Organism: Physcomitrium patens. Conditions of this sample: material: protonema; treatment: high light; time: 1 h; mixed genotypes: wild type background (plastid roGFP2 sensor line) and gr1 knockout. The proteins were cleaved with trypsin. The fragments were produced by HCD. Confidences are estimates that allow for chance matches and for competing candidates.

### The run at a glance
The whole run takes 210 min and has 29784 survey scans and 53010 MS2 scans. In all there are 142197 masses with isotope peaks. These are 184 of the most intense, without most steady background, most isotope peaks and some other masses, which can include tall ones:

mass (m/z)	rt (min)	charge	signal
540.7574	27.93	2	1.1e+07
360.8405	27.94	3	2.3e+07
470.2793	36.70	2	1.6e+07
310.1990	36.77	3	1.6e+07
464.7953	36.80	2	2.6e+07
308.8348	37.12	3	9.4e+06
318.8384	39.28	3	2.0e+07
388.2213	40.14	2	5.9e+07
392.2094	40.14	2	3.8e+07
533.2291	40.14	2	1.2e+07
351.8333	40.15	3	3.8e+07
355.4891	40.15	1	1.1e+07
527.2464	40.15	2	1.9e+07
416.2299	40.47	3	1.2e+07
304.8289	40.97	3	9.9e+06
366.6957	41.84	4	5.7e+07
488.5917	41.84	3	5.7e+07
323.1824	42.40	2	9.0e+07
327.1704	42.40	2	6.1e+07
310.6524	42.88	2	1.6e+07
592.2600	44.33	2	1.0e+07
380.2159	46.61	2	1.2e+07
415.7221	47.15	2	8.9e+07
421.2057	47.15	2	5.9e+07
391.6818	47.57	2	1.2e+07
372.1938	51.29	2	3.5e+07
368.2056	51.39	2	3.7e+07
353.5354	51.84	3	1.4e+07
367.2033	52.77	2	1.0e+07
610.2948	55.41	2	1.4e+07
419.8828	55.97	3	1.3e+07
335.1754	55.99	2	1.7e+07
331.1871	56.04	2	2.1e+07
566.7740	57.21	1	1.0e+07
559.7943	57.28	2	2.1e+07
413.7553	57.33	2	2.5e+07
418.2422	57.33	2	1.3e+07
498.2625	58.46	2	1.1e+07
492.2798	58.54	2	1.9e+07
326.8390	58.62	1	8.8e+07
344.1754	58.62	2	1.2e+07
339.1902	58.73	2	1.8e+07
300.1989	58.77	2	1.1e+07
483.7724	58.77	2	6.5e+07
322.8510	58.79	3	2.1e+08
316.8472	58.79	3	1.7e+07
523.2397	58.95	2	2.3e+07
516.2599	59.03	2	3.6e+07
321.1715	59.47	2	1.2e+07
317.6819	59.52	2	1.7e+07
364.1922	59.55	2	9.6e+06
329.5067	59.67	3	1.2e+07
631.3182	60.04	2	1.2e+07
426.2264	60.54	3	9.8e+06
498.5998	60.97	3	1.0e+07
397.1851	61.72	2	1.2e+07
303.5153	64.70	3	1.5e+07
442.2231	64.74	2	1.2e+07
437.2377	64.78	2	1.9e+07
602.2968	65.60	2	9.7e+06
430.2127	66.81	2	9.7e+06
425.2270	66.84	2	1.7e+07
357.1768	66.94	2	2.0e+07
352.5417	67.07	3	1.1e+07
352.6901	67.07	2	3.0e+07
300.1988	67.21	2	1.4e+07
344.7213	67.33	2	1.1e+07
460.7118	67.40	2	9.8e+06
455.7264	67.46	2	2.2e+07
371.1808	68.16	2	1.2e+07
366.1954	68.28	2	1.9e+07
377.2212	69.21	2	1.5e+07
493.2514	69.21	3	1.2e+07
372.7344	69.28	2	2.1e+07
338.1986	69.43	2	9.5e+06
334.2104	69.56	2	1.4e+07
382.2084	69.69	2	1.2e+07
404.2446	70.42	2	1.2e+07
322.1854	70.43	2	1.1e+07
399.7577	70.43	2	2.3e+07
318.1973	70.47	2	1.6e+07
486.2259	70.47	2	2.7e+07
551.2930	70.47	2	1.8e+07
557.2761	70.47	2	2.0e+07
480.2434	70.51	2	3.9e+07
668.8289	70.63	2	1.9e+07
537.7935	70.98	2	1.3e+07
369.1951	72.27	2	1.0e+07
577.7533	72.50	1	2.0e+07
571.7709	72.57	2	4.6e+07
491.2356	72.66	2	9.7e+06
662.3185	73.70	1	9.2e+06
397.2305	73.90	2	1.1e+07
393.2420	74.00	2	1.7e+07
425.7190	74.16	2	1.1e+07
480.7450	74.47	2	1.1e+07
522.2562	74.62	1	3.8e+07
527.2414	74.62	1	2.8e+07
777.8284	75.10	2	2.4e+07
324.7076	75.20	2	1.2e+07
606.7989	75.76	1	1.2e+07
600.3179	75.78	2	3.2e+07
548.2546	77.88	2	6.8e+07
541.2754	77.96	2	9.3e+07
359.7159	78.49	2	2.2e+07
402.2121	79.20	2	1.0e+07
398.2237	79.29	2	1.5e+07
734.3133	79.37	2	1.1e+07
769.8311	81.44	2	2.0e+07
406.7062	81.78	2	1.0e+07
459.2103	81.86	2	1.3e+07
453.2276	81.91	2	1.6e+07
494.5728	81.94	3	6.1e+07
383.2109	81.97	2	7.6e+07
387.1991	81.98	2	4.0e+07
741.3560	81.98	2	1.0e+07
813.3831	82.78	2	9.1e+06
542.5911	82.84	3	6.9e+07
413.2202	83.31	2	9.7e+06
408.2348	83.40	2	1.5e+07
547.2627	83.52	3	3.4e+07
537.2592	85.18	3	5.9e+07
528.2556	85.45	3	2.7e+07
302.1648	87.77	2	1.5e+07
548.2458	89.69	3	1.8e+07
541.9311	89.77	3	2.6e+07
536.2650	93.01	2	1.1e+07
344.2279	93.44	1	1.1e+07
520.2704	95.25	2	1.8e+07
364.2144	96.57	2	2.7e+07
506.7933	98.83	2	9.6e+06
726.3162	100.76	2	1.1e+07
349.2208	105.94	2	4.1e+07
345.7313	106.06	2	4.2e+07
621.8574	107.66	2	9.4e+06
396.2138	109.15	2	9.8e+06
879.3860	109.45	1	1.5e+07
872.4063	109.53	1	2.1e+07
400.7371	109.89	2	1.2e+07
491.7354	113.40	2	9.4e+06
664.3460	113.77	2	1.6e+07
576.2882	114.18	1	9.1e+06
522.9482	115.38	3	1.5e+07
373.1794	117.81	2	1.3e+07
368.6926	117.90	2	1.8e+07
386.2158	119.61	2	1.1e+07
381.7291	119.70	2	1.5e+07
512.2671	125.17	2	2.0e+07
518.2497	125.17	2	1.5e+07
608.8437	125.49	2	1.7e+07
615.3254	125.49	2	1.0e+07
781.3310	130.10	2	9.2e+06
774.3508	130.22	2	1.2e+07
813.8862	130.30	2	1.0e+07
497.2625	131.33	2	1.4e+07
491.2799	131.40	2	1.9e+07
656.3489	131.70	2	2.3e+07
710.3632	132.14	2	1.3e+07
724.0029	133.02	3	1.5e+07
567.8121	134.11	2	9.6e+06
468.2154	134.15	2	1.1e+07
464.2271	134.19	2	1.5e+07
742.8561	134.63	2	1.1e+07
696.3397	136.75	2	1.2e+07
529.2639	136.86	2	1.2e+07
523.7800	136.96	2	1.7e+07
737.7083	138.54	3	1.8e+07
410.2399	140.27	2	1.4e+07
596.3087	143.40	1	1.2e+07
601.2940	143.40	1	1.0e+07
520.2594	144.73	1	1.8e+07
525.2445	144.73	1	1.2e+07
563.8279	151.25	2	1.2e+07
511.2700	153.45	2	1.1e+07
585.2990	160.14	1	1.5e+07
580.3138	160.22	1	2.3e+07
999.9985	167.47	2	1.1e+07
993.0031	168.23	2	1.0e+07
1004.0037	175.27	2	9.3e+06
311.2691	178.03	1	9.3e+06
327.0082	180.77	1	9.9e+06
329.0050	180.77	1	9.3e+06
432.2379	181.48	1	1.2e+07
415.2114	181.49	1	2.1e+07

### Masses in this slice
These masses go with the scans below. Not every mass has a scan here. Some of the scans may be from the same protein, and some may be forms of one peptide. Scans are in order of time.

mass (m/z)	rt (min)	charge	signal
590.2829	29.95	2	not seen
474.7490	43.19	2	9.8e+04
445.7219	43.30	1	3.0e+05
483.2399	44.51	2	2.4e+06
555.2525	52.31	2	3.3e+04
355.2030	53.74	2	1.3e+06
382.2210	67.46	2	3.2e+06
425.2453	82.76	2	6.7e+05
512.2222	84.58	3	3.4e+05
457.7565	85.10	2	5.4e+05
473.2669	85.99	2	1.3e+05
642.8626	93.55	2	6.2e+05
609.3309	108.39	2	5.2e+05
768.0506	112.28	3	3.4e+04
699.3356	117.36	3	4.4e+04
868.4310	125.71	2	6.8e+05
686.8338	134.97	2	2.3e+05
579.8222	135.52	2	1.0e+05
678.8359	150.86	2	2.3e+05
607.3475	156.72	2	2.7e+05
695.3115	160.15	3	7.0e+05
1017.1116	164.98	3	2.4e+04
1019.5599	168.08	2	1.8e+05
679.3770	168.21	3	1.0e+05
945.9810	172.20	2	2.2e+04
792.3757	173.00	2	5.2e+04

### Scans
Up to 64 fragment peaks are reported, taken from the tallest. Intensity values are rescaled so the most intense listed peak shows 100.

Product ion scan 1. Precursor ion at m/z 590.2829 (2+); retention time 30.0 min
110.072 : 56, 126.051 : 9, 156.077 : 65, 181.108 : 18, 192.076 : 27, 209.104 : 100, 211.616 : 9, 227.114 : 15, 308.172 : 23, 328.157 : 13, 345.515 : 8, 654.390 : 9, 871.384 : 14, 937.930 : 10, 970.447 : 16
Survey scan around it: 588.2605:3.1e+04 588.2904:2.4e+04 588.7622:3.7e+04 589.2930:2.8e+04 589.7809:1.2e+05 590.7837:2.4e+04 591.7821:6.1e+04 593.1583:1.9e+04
Proposed peptide: AHVNASFEPAH (0.85)
Source protein: Uncharacterized protein (LOC112280612, A9T2Y3)
Peak annotations:
ion	m/z
imm. H	110.072
y1	156.077
a2	181.108
b2	209.104
y2	227.114
b3	308.172

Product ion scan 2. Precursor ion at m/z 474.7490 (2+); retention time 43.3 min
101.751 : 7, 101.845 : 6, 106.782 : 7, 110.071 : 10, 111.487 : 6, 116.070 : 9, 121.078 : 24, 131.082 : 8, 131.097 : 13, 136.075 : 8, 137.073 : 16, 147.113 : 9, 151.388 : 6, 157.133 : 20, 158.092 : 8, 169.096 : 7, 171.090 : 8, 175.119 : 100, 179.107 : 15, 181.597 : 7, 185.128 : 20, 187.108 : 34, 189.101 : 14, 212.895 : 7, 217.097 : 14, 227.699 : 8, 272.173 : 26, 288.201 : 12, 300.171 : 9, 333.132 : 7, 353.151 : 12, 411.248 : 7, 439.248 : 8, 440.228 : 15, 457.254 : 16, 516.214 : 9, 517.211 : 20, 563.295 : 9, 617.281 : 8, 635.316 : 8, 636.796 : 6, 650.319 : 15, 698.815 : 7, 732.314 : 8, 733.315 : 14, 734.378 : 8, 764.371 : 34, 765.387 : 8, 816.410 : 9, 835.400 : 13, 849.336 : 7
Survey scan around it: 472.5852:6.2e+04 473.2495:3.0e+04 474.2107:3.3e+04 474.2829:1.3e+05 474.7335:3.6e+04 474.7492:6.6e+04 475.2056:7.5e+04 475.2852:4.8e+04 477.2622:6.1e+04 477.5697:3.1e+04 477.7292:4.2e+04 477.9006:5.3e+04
Proposed peptide: LANSYQPR (0.99)
Source protein: Thioredoxin domain-containing protein (LOC112273061, A0A2K1IW59)
Peak annotations:
ion	m/z
imm. Y	136.075
a2	157.133
y1-17	158.092
y1	175.119
b2	185.128
y2	272.173
y4	563.295
y5	650.319
y6	764.371
y7	835.400

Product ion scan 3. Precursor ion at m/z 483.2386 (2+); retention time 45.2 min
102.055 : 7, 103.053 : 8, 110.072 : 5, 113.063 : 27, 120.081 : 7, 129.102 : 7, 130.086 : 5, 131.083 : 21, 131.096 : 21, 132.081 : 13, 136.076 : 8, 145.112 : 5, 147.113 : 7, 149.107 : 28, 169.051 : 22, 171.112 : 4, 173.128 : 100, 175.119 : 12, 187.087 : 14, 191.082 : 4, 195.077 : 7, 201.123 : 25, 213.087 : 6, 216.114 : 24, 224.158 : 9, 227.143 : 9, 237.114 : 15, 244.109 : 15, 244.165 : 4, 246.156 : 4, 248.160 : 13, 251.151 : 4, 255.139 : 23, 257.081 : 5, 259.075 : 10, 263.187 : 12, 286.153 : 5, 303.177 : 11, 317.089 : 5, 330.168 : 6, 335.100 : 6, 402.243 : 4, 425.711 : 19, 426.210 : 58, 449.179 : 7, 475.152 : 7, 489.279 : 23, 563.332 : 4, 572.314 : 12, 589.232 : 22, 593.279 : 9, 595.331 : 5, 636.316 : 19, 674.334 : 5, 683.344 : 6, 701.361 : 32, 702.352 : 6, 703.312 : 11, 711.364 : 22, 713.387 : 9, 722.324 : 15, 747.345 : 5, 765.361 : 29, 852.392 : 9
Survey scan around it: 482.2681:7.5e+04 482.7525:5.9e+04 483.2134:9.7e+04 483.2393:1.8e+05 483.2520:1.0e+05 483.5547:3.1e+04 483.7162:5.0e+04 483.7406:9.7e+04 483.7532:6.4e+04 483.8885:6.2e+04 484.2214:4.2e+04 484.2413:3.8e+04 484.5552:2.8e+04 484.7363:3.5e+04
Proposed peptide: SLEM(ox)SVQR (0.99)
Source protein: Uncharacterized protein (LOC112280612, A9T2Y3)
Peak annotations:
ion	m/z
imm. E	102.055
a2	173.128
y1	175.119
b2	201.123
y2-17	286.153
y2	303.177
b3	330.168
y3	402.243
y4	489.279
y5-64	572.314
y5	636.316
y6-64	701.361
y6-18	747.345
y6	765.361

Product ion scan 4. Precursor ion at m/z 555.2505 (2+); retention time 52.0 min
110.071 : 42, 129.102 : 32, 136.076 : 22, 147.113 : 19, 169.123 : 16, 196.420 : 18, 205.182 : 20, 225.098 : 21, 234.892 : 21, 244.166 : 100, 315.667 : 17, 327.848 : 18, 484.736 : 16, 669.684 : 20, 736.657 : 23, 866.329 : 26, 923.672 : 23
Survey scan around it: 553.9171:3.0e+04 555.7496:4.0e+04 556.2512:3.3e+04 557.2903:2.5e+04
Proposed peptide: HSDYFTDPK (0.90)
Source protein: Nucleoporin autopeptidase (LOC112278008, A0A2K1IC71)
Peak annotations:
ion	m/z
imm. H	110.071
y1-18	129.102
imm. Y	136.076
y1	147.113
b2	225.098
y2	244.166
b7	866.329

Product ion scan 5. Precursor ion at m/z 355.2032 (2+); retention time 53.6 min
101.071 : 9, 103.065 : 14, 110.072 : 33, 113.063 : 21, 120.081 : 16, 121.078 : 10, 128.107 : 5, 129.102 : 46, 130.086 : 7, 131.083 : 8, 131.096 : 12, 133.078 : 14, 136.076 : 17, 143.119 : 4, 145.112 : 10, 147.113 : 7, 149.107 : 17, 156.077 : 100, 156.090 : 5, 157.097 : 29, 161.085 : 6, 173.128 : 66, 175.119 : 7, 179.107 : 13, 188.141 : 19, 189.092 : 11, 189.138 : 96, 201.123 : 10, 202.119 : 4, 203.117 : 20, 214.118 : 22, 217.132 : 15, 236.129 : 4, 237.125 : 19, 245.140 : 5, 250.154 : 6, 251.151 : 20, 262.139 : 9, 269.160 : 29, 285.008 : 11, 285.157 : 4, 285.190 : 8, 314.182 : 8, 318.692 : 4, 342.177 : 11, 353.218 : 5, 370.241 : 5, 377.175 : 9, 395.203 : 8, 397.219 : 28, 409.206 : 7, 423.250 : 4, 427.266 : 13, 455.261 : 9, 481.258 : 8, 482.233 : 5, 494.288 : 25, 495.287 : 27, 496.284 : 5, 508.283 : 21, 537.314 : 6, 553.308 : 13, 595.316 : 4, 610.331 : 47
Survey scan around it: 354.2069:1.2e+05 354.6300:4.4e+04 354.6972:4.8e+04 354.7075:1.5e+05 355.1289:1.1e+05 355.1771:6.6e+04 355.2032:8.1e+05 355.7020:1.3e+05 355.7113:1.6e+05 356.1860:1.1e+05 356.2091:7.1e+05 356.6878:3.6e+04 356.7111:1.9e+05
Proposed peptide: VGGVGALH (0.99)
Source protein: Uncharacterized protein (LOC112280612, A9T2Y3)
Peak annotations:
ion	m/z
imm. H	110.072
a2	129.102
y1	156.077
b2	157.097
b3	214.118
y2-18	251.151
y2	269.160
internal GVGA	285.157
y4	397.219
y5	496.284
y6	553.308
y7	610.331

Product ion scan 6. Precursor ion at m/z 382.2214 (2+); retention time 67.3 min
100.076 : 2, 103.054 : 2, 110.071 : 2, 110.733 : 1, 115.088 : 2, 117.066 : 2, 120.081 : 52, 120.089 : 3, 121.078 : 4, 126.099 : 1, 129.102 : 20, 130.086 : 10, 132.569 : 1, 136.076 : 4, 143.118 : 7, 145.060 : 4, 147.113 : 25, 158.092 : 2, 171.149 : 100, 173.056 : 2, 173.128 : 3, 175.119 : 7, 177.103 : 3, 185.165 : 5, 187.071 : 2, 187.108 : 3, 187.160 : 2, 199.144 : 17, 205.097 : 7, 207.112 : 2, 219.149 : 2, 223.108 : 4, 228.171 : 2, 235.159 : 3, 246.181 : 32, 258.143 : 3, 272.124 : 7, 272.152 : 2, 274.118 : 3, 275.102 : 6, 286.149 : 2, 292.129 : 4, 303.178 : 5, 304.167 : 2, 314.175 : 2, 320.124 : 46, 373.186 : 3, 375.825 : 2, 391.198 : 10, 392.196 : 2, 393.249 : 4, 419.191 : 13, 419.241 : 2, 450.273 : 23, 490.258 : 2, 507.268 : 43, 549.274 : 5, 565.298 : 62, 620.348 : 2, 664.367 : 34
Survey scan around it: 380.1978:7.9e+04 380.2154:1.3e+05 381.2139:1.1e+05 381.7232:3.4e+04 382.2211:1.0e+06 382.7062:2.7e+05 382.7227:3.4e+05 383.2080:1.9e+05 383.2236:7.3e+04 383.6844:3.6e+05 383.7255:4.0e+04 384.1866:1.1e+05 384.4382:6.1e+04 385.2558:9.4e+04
Proposed peptide: VVDGFVK (0.99)
Source protein: Uncharacterized protein (LOC112280612, A9T2Y3)
Peak annotations:
ion	m/z
imm. F	120.081
y1-18	129.102
y1-17	130.086
y1	147.113
a2	171.149
internal DG	173.056
internal GF-28	177.103
b2	199.144
internal GF	205.097
y2-18	228.171
y2	246.181
internal VDG	272.124
internal GFV	304.167
b3	314.175
internal DGF	320.124
y3	393.249
internal VDGF	419.191
y4	450.273
y5	565.298
y6	664.367
Looks chimeric with: SGIGFAGR (2+, m/z 382.71): b2 145.060, y1 175.119, b3 258.143, y3 303.178, y5 507.268, y6 620.348

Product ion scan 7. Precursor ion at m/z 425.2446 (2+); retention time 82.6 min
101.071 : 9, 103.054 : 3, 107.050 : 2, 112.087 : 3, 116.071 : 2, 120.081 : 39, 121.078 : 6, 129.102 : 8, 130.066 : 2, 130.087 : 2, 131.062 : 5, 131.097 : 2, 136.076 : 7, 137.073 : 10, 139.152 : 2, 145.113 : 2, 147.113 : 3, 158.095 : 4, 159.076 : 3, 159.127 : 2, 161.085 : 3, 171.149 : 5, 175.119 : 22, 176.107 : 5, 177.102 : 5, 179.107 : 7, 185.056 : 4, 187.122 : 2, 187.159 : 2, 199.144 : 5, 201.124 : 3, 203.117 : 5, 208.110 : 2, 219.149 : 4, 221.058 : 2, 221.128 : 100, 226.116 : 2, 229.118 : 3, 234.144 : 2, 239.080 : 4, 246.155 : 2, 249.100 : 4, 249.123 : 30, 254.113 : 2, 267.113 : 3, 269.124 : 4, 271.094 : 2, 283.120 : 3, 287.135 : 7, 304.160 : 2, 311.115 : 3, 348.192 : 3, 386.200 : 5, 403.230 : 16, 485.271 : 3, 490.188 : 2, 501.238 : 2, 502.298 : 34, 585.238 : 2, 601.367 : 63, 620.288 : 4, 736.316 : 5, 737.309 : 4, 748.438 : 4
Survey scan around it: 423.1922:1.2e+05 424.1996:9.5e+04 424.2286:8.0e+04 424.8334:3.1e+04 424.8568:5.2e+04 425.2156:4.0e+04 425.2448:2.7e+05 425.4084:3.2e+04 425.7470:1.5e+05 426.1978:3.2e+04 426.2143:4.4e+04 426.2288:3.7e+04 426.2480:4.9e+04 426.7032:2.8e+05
Proposed peptide: TFVVVER (0.99)
Source protein: Small ribosomal subunit protein uS17c (LOC112288797, A0A2K1JUQ4)
Peak annotations:
ion	m/z
imm. R-17	112.087
imm. F	120.081
y1-17	158.095
internal VV-28	171.149
y1	175.119
internal VV	199.144
internal VE-28	201.124
a2	221.128
internal VE	229.118
b2	249.123
y2-17	287.135
y2	304.160
b3	348.192
y3-17	386.200
y3	403.230
y4-17	485.271
y4	502.298
y5	601.367
y6	748.438

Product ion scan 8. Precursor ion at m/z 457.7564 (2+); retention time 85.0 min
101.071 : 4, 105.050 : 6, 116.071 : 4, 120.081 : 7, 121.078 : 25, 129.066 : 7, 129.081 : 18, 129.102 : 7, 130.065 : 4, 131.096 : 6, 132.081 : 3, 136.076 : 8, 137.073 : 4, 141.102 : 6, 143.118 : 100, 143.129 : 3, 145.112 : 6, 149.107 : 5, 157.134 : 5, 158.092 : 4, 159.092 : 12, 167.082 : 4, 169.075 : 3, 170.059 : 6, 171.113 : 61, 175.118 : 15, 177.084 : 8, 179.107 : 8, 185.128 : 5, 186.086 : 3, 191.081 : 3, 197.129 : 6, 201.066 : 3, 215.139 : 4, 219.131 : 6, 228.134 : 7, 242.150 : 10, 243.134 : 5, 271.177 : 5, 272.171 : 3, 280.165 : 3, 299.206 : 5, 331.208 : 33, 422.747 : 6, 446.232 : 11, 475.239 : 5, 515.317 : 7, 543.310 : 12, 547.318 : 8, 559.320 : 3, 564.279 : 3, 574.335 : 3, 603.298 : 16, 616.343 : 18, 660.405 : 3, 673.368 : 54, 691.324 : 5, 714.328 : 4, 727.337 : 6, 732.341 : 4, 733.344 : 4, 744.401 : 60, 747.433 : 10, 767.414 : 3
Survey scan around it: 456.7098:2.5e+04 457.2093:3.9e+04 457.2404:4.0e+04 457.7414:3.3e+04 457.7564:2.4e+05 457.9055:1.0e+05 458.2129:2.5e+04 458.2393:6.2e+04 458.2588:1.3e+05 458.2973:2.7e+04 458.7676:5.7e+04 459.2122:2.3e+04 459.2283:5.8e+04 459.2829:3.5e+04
Proposed peptide: GLAGGLDGVR (0.99)
Source protein: NADPH-protochlorophyllide oxidoreductase (PpPOR2, Q75WT5)
Peak annotations:
ion	m/z
internal AG-28	101.071
internal AG	129.066
a2	143.118
internal LA-28	157.134
y1-17	158.092
b2	171.113
y1	175.118
internal LA	185.128
internal AGG	186.086
internal GGL	228.134
b3	242.150
y5(2+)	280.165
y3	331.208
y4	446.232
y5	559.320
y6	616.343
y7	673.368
y8	744.401
Looks chimeric with: KVSDLPEGANWR (3+, m/z 457.91): y3 475.239, b5 543.310, y5 603.298, y6 732.341

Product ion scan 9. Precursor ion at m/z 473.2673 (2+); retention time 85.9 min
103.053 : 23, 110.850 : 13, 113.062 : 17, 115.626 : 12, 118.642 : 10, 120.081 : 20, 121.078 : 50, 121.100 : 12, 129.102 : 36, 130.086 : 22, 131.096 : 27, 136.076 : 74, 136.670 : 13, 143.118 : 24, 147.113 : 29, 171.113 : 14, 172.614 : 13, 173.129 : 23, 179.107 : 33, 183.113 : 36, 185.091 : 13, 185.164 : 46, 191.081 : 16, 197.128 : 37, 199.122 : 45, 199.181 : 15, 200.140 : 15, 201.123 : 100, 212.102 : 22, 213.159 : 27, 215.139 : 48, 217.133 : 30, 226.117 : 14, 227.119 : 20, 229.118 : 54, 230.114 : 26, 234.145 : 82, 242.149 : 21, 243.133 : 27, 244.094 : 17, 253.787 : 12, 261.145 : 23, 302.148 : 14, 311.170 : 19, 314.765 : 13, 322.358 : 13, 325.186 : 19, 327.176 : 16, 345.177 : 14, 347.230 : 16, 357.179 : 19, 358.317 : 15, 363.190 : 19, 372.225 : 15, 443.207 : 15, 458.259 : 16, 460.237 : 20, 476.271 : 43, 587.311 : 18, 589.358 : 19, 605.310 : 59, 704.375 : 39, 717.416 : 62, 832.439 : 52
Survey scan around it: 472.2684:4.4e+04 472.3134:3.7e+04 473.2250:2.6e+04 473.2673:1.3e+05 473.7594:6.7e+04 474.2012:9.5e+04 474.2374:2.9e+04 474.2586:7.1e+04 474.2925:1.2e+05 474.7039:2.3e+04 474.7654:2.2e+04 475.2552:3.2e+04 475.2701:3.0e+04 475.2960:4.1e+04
Proposed peptide: LDGAILESK (0.99)
Source protein: Uncharacterized protein (LOC112291871, A0A2K1JID4)
Peak annotations:
ion	m/z
y1-18	129.102
y1-17	130.086
y1	147.113
a2	201.123
b2	229.118
y2	234.145
internal GAI	242.149
internal DGA	244.094
y3-18	345.177
b4	357.179
y3	363.190
y4-18	458.259
y4	476.271
y5	589.358
y7	717.416
y8	832.439

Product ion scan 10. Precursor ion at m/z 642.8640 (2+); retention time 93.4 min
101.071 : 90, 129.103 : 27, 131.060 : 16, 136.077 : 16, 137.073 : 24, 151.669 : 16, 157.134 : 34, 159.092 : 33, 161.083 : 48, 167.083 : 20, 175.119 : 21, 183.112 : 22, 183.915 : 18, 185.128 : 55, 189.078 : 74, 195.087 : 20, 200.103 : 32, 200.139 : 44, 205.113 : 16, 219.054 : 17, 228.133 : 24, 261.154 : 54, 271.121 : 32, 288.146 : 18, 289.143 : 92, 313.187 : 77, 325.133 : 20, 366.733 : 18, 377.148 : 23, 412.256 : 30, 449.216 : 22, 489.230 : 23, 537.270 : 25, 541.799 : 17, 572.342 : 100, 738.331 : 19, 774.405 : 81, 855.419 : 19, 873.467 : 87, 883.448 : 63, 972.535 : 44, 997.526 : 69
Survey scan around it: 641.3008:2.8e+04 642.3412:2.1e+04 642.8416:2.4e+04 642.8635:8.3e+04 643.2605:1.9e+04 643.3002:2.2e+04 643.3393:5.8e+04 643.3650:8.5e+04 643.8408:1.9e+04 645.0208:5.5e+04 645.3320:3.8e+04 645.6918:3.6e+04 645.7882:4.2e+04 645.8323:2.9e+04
Proposed peptide: LAQVVSDPTLNK (0.99)
Source protein: a variant or close relative of NADPH-protochlorophyllide oxidoreductase (PpPOR2, Q75WT5)
Peak annotations:
ion	m/z
imm. Q	101.071
y1-18	129.103
a2	157.134
b2	185.128
y2	261.154
b3	313.187
b4	412.256
y10-18(2+)	541.799
y5	572.342
y7	774.405
y8	873.467
y9	972.535

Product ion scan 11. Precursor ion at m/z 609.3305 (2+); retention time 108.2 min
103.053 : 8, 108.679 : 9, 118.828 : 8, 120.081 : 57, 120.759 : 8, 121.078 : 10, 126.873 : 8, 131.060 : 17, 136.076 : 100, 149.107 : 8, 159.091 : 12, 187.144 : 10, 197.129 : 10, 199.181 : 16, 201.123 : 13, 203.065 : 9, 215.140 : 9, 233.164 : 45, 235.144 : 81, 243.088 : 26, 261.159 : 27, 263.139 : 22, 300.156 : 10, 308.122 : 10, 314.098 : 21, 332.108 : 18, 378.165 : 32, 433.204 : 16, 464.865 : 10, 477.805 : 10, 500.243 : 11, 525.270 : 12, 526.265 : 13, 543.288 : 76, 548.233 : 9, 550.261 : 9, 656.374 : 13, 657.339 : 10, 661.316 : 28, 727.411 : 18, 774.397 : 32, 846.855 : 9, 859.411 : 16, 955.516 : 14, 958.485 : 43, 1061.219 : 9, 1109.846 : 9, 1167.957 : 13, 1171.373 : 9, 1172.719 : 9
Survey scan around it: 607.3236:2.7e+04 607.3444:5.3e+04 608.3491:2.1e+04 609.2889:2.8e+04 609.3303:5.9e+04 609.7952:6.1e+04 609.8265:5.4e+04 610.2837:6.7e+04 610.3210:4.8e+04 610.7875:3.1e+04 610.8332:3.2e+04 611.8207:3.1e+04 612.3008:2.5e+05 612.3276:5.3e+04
Proposed peptide: YVDIAIPANNK (0.99)
Source protein: Small ribosomal subunit protein uS2 (LOC112290941, A0A2K1JHY8)
Peak annotations:
ion	m/z
imm. Y	136.076
a2	235.144
y2	261.159
b2	263.139
internal DIA	300.156
b3	378.165
y5-17	526.265
y5	543.288
y6	656.374
y7	727.411
y9	955.516
Looks chimeric with: DDTIILDGGGDK (2+, m/z 609.79): b3 332.108, y5 433.204, y6 548.233, y7 661.316, y8 774.397

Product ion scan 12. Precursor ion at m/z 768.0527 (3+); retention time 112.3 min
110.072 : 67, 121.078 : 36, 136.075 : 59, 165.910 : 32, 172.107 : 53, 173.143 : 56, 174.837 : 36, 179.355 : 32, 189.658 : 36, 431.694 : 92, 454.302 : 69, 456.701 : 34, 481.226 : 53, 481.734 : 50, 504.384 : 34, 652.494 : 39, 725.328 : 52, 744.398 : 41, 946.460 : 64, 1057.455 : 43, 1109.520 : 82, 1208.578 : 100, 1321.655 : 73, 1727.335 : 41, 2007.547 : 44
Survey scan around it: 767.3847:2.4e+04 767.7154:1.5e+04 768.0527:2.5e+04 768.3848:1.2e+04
Proposed peptide: QATADGAQHVIVYSDNNLVER picked at isotope +2 (0.90)
Source protein: Probable quinone oxidoreductase (LOC112279959, A9S4A9)
Peak annotations:
ion	m/z
imm. H	110.072
imm. Y	136.075
a2	172.107
b9-18(2+)	431.694
b10-18(2+)	481.226
b8-18	725.328
y6	744.398
y8	946.460
y9	1109.520
y10	1208.578
y11	1321.655

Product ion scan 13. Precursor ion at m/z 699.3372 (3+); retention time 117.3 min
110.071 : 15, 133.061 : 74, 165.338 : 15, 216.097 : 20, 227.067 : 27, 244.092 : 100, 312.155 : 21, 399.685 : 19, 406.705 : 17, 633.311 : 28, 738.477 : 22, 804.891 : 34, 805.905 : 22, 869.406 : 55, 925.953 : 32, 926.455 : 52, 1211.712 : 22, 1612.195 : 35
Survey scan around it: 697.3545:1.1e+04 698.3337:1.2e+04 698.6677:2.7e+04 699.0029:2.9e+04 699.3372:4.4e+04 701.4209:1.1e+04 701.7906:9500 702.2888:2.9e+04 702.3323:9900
Proposed peptide: DQLETLIESDKESSQSER picked at isotope +2 (0.60)
Source protein: Uncharacterized protein (LOC112291871, A0A2K1JID4), if the peptide is right
Peak annotations:
ion	m/z
a2	216.097
b2-17	227.067
b2	244.092
y14(2+)	804.891
y15(2+)	869.406
y16(2+)	925.953
y16(2+)+i	926.455

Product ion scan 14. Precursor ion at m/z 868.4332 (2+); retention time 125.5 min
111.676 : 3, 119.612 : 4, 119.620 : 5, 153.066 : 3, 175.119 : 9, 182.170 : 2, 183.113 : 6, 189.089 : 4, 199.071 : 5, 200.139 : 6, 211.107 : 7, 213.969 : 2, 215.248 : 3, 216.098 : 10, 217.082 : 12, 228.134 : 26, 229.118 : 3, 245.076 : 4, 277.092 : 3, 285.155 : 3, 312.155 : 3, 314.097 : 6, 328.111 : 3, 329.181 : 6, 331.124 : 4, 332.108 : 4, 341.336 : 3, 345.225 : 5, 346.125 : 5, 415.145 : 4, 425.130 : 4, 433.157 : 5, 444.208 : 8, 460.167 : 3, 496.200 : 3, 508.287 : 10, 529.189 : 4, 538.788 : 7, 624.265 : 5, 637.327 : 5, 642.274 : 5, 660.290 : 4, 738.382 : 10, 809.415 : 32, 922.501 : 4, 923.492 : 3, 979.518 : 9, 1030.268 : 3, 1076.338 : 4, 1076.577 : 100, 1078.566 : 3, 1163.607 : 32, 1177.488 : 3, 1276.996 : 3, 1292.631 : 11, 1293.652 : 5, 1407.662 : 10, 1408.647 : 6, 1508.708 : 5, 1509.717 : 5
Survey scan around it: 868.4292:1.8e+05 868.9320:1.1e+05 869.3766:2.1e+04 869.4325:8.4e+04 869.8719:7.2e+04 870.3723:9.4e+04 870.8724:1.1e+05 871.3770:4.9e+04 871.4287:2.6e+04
Proposed peptide: LNTDESPGIATEYGIR (0.99)
Source protein: Thioredoxin domain-containing protein (LOC112277313, A0A7I4FI41)
Peak annotations:
ion	m/z
y1	175.119
internal TD-28	189.089
internal TD-18	199.071
a2	200.139
b2-17	211.107
internal NT	216.098
internal TD	217.082
b2	228.134
internal DE	245.076
b3-17	312.155
internal DES-18	314.097
internal TDE-18	328.111
b3	329.181
internal NTD	331.124
internal DES	332.108
y3	345.225
internal TDE	346.125
internal TDES	433.157
b4	444.208
internal NTDE	460.167
y4	508.287
y10(2+)	538.788
y5	637.327
b6-18	642.274
b6	660.290
y6	738.382
y7	809.415
y8	922.501
y9	979.518
y10	1076.577
y11	1163.607
y12	1292.631
y13	1407.662
y14	1508.708
y14+i	1509.717

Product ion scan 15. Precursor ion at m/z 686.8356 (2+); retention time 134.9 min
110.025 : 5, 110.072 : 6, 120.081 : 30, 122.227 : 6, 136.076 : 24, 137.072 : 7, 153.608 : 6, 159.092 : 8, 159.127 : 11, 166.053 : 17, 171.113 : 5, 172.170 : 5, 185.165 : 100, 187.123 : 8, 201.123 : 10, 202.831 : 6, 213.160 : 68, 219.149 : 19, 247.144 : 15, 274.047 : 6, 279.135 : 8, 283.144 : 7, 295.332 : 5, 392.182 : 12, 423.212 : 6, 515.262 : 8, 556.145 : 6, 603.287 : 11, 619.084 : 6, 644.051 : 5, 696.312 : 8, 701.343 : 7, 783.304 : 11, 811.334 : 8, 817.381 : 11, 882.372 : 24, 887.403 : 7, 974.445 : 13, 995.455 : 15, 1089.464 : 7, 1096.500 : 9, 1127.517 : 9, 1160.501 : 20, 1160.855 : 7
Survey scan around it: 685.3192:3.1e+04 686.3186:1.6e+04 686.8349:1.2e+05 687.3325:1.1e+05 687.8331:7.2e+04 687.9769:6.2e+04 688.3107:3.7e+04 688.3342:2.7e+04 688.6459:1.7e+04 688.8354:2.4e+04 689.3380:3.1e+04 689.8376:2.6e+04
Proposed peptide: VLADSGEWHVIM(ox) (0.99)
Source protein: NADPH-protochlorophyllide oxidoreductase (PpPOR2, Q75WT5)
Peak annotations:
ion	m/z
imm. H	110.072
imm. W	159.092
y1	166.053
a2	185.165
b2	213.160
y2	279.135
internal WHV	423.212
y4	515.262
y5	701.343
y7	887.403
y8	974.445
b9	995.455
y9	1089.464
y10-64	1096.500
y10	1160.501

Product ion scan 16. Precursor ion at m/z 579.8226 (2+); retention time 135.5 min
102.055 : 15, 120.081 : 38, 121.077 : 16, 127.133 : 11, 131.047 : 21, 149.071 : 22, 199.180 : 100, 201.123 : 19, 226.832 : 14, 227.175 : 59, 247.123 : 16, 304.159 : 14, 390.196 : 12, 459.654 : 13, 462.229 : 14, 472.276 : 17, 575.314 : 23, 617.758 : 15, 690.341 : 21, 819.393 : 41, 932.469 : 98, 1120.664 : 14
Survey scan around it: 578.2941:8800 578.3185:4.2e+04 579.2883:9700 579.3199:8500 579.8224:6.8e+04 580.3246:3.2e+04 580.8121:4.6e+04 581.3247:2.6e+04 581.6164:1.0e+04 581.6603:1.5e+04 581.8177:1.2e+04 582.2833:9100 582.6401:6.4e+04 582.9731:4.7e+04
Proposed peptide: LIIEDLESAR (0.99)
Source protein: Photolyase/cryptochrome alpha/beta domain-containing protein (LOC112280026, A0A2K1KTM8)
Peak annotations:
ion	m/z
imm. E	102.055
a2	199.180
b2	227.175
y4	462.229
y5	575.314
y6	690.341
y7	819.393
y8	932.469

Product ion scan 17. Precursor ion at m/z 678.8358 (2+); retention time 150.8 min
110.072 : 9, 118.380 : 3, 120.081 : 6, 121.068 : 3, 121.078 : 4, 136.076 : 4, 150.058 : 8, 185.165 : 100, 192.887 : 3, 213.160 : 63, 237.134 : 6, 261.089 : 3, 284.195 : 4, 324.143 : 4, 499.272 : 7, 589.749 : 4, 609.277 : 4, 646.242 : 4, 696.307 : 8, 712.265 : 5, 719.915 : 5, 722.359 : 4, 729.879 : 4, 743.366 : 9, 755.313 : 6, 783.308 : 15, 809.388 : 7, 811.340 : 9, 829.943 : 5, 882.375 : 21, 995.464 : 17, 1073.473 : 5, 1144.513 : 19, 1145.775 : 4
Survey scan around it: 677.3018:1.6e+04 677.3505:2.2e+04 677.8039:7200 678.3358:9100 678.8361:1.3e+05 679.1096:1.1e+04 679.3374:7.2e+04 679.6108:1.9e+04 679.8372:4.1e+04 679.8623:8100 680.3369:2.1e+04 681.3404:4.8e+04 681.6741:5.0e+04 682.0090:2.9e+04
Against scan 15, the neutral mass is about 16.00 Da lighter. Shared peaks include scan 15's b2 and b9. Moved by the same mass: scan 15's y1 to 150.058, y4 to 499.272, y9 to 1073.473, y10 to 1144.513.
Proposed peptide: VLADSGEWHVIM (0.80)
Source protein: NADPH-protochlorophyllide oxidoreductase (PpPOR2, Q75WT5), if the peptide is right
Peak annotations:
ion	m/z
imm. H	110.072
y1	150.058
a2	185.165
b2	213.160
internal HV	237.134
b3	284.195
y4	499.272
b9	995.464
y9	1073.473
y10	1144.513

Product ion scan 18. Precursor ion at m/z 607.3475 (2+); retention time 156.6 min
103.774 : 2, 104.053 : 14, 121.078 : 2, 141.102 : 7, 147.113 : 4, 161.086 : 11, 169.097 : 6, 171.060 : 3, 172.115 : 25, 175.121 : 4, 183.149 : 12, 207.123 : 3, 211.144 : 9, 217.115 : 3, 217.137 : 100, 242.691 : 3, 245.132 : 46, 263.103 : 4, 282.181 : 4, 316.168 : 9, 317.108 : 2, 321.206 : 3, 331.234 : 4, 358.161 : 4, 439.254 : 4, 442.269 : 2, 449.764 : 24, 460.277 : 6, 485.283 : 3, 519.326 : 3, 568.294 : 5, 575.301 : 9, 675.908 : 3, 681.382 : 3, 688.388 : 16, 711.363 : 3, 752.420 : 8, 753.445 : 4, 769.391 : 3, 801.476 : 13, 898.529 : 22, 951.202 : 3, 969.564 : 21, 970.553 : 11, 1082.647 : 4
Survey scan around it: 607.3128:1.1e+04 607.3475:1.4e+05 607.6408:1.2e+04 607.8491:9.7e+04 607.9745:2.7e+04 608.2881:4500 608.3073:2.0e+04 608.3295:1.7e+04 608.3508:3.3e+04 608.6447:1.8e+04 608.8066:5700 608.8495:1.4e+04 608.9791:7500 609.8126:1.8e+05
Proposed peptide: MIAPLIDELAK (0.50) or MIAPLIDEIAK (0.50)
Source protein: Thioredoxin domain-containing protein (LOC112277313, A0A7I4FI41)
Peak annotations (first sequence):
ion	m/z
imm. M	104.053
internal AP-28	141.102
y1	147.113
internal AP	169.097
internal PL-28	183.149
internal PL	211.144
a2	217.137
b2	245.132
internal IAP	282.181
b3	316.168
y3	331.234
internal IDE	358.161
internal PLID	439.254
y4-18	442.269
y8(2+)	449.764
y4	460.277
y9(2+)	485.283
internal PLIDE	568.294
y5	575.301
internal PLIDEL	681.382
y6	688.388
y7	801.476
y8	898.529
y9	969.564
y10	1082.647

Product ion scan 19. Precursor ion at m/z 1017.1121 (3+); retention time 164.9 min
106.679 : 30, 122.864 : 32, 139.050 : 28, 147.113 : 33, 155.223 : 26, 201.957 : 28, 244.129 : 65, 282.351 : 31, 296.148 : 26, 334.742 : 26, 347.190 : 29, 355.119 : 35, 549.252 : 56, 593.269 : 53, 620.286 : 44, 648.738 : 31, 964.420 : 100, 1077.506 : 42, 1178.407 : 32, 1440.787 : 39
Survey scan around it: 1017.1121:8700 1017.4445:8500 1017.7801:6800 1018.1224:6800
Proposed peptide: SGVYWSWNNQSGSFENELSQEASDAEK (0.90)
Source protein: NADPH-protochlorophyllide oxidoreductase (PpPOR2, Q75WT5)
Peak annotations:
ion	m/z
y1	147.113
b3	244.129
y3	347.190
y5	549.252
b5	593.269
y6	620.286
y9	964.420
y10	1077.506

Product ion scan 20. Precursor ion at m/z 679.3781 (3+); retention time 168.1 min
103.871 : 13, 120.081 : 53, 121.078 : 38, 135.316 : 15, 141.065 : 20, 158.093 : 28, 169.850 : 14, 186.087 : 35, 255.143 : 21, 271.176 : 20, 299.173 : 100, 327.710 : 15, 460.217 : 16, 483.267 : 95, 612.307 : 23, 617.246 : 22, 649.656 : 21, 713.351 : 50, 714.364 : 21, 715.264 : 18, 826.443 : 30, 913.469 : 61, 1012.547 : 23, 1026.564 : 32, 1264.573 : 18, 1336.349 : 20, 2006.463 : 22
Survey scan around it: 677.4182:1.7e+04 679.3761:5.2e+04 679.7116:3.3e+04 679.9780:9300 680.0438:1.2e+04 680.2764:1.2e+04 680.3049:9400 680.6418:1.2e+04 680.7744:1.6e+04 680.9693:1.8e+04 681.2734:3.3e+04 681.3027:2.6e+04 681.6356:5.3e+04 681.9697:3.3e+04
Proposed peptide: NALLGGALTGAALSLTEPNPR (0.90)
Source protein: a variant or close relative of Uncharacterized protein (LOC112280612, A9T2Y3)
Peak annotations:
ion	m/z
a2	158.093
b2	186.087
y2-17	255.143
a3	271.176
b3	299.173
y4	483.267
y5	612.307
y6	713.351
y7	826.443
y8	913.469
y9	1026.564

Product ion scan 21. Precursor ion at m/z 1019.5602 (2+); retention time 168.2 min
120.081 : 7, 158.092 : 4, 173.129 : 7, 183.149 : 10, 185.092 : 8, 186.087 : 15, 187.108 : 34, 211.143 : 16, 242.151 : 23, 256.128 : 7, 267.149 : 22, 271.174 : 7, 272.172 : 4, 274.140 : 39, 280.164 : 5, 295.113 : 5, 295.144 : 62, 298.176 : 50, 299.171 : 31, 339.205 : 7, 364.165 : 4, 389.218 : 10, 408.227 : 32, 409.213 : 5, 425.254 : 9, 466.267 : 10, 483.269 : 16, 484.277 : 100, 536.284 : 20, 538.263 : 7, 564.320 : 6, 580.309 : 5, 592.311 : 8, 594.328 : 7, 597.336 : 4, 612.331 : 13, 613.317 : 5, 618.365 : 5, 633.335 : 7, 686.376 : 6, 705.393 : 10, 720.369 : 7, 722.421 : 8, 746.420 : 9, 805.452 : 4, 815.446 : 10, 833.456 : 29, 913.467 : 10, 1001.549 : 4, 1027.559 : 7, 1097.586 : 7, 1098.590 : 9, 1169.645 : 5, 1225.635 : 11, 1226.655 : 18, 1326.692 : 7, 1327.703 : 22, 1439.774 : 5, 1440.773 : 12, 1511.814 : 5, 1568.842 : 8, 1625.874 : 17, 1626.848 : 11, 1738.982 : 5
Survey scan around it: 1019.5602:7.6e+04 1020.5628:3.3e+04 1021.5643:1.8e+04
Proposed peptide: NALLGGALTGAALSLTEPNPR picked at isotope +2 (0.90)
Source protein: a variant or close relative of Uncharacterized protein (LOC112280612, A9T2Y3)
Peak annotations:
ion	m/z
a2	158.092
b2	186.087
a3	271.174
y2	272.172
b3	299.171
y4	483.269
b7-17	580.309
b7	597.336
y12(2+)	613.317
y8	913.467
y10	1097.586
y10+i	1098.590
y12	1225.635
y13	1326.692
y13+i	1327.703
y14	1439.774
y14+i	1440.773

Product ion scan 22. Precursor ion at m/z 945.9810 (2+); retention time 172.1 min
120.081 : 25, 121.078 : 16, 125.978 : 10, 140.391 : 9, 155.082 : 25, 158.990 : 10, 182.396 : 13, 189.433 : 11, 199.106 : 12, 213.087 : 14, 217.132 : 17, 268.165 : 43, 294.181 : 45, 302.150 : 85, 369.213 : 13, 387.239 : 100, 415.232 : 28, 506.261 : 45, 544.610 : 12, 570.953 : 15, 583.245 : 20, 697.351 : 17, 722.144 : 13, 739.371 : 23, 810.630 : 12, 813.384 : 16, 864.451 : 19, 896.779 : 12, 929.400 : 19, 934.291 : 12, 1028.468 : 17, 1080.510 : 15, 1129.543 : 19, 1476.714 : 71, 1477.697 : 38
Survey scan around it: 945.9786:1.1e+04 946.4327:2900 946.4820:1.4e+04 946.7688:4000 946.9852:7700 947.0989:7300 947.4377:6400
Proposed peptide: FPGLPEGLTDTGSLPDFK (0.90)
Source protein: Photolyase/cryptochrome alpha/beta domain-containing protein (LOC112280026, A0A2K1KTM8)
Peak annotations:
ion	m/z
imm. F	120.081
internal PG	155.082
internal PD	213.087
a2	217.132
internal PGL	268.165
y2	294.181
b3	302.150
a4	387.239
b4	415.232
y4	506.261
y8	864.451
y10	1080.510
y14	1476.714

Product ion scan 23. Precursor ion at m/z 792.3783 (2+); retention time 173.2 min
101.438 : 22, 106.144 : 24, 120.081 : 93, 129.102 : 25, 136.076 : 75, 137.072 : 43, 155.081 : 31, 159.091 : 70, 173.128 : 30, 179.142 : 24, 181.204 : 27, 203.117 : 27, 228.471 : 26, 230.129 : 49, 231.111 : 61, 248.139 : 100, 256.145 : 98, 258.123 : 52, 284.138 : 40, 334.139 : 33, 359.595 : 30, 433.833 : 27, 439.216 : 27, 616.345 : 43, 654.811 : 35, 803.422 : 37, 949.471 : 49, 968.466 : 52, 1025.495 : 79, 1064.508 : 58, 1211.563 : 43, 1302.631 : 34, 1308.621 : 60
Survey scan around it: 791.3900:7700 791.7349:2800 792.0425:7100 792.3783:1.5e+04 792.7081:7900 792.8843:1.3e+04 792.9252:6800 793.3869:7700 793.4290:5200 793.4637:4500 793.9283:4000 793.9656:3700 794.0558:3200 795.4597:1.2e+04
Proposed peptide: QFPWGPDGLFEYK (0.90)
Source protein: Uncharacterized protein (LOC112282306, A9SF97)
Peak annotations:
ion	m/z
imm. F	120.081
y1-18	129.102
imm. Y	136.076
internal GP	155.081
imm. W	159.091
a2	248.139
internal PW-28	256.145
b2-18	258.123
internal PW	284.138
y3	439.216
y11(2+)	654.811
y8	968.466
y9	1025.495
y10	1211.563
y11	1308.621

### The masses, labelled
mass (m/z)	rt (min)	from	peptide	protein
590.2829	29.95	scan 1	AHVNASFEPAH	Uncharacterized protein (A9T2Y3)
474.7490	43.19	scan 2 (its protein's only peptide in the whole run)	LANSYQPR	Thioredoxin domain-containing protein (A0A2K1IW59) (rests on one peptide)
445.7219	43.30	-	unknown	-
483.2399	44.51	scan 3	SLEM(ox)SVQR	Uncharacterized protein (A9T2Y3)
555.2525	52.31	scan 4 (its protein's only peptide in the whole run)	HSDYFTDPK	Nucleoporin autopeptidase (A0A2K1IC71) (rests on one peptide)
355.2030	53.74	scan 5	VGGVGALH	Uncharacterized protein (A9T2Y3)
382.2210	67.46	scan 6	VVDGFVK	Uncharacterized protein (A9T2Y3)
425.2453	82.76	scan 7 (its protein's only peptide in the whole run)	TFVVVER	Small ribosomal subunit protein uS17c (A0A2K1JUQ4) (rests on one peptide)
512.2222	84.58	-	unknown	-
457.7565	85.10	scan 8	GLAGGLDGVR	PpPOR2
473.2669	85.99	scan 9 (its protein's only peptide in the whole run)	LDGAILESK	Uncharacterized protein (A0A2K1JID4) (rests on one peptide)
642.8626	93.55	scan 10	LAQVVSDPTLNK	a variant or close relative of PpPOR2
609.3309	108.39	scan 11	YVDIAIPANNK	Small ribosomal subunit protein uS2 (A0A2K1JHY8)
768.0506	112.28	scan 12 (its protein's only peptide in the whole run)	QATADGAQHVIVYSDNNLVER picked at isotope +2	Probable quinone oxidoreductase (A9S4A9) (rests on one peptide)
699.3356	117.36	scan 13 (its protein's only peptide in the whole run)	DQLETLIESDKESSQSER picked at isotope +2 (uncertain)	Uncharacterized protein (A0A2K1JID4), if the peptide is right (rests on one peptide)
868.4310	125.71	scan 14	LNTDESPGIATEYGIR	Thioredoxin domain-containing protein (A0A7I4FI41)
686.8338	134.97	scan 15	VLADSGEWHVIM(ox)	PpPOR2
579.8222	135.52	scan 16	LIIEDLESAR	Photolyase/cryptochrome alpha/beta domain-containing protein (A0A2K1KTM8)
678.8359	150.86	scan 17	VLADSGEWHVIM (uncertain)	PpPOR2, if the peptide is right
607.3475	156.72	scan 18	MIAPLIDELAK (I or L uncertain)	Thioredoxin domain-containing protein (A0A7I4FI41)
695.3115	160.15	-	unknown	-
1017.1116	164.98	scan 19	SGVYWSWNNQSGSFENELSQEASDAEK	PpPOR2
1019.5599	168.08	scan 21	NALLGGALTGAALSLTEPNPR picked at isotope +2	a variant or close relative of Uncharacterized protein (A9T2Y3)
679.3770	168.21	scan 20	NALLGGALTGAALSLTEPNPR	a variant or close relative of Uncharacterized protein (A9T2Y3)
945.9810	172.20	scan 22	FPGLPEGLTDTGSLPDFK	Photolyase/cryptochrome alpha/beta domain-containing protein (A0A2K1KTM8)
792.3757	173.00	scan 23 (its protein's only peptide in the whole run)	QFPWGPDGLFEYK	Uncharacterized protein (A9SF97) (rests on one peptide)

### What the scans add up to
- Scans 1, 3, 5, 6, 20 and 21: 5 peptides of Uncharacterized protein (LOC112280612, A9T2Y3) or of its close relatives.
- Scans 8, 10, 15 and 19: 4 peptides of NADPH-protochlorophyllide oxidoreductase (PpPOR2, Q75WT5) or of its close relatives. Scan 17 may belong here too.
- Scans 14 and 18: 2 peptides of Thioredoxin domain-containing protein (LOC112277313, A0A7I4FI41). These scans cover residues 119-129 and 140-155 of its 191 residues.
- Scans 16 and 22: 2 peptides of Photolyase/cryptochrome alpha/beta domain-containing protein (LOC112280026, A0A2K1KTM8). These scans cover residues 271-288 and 807-816 of its 821 residues.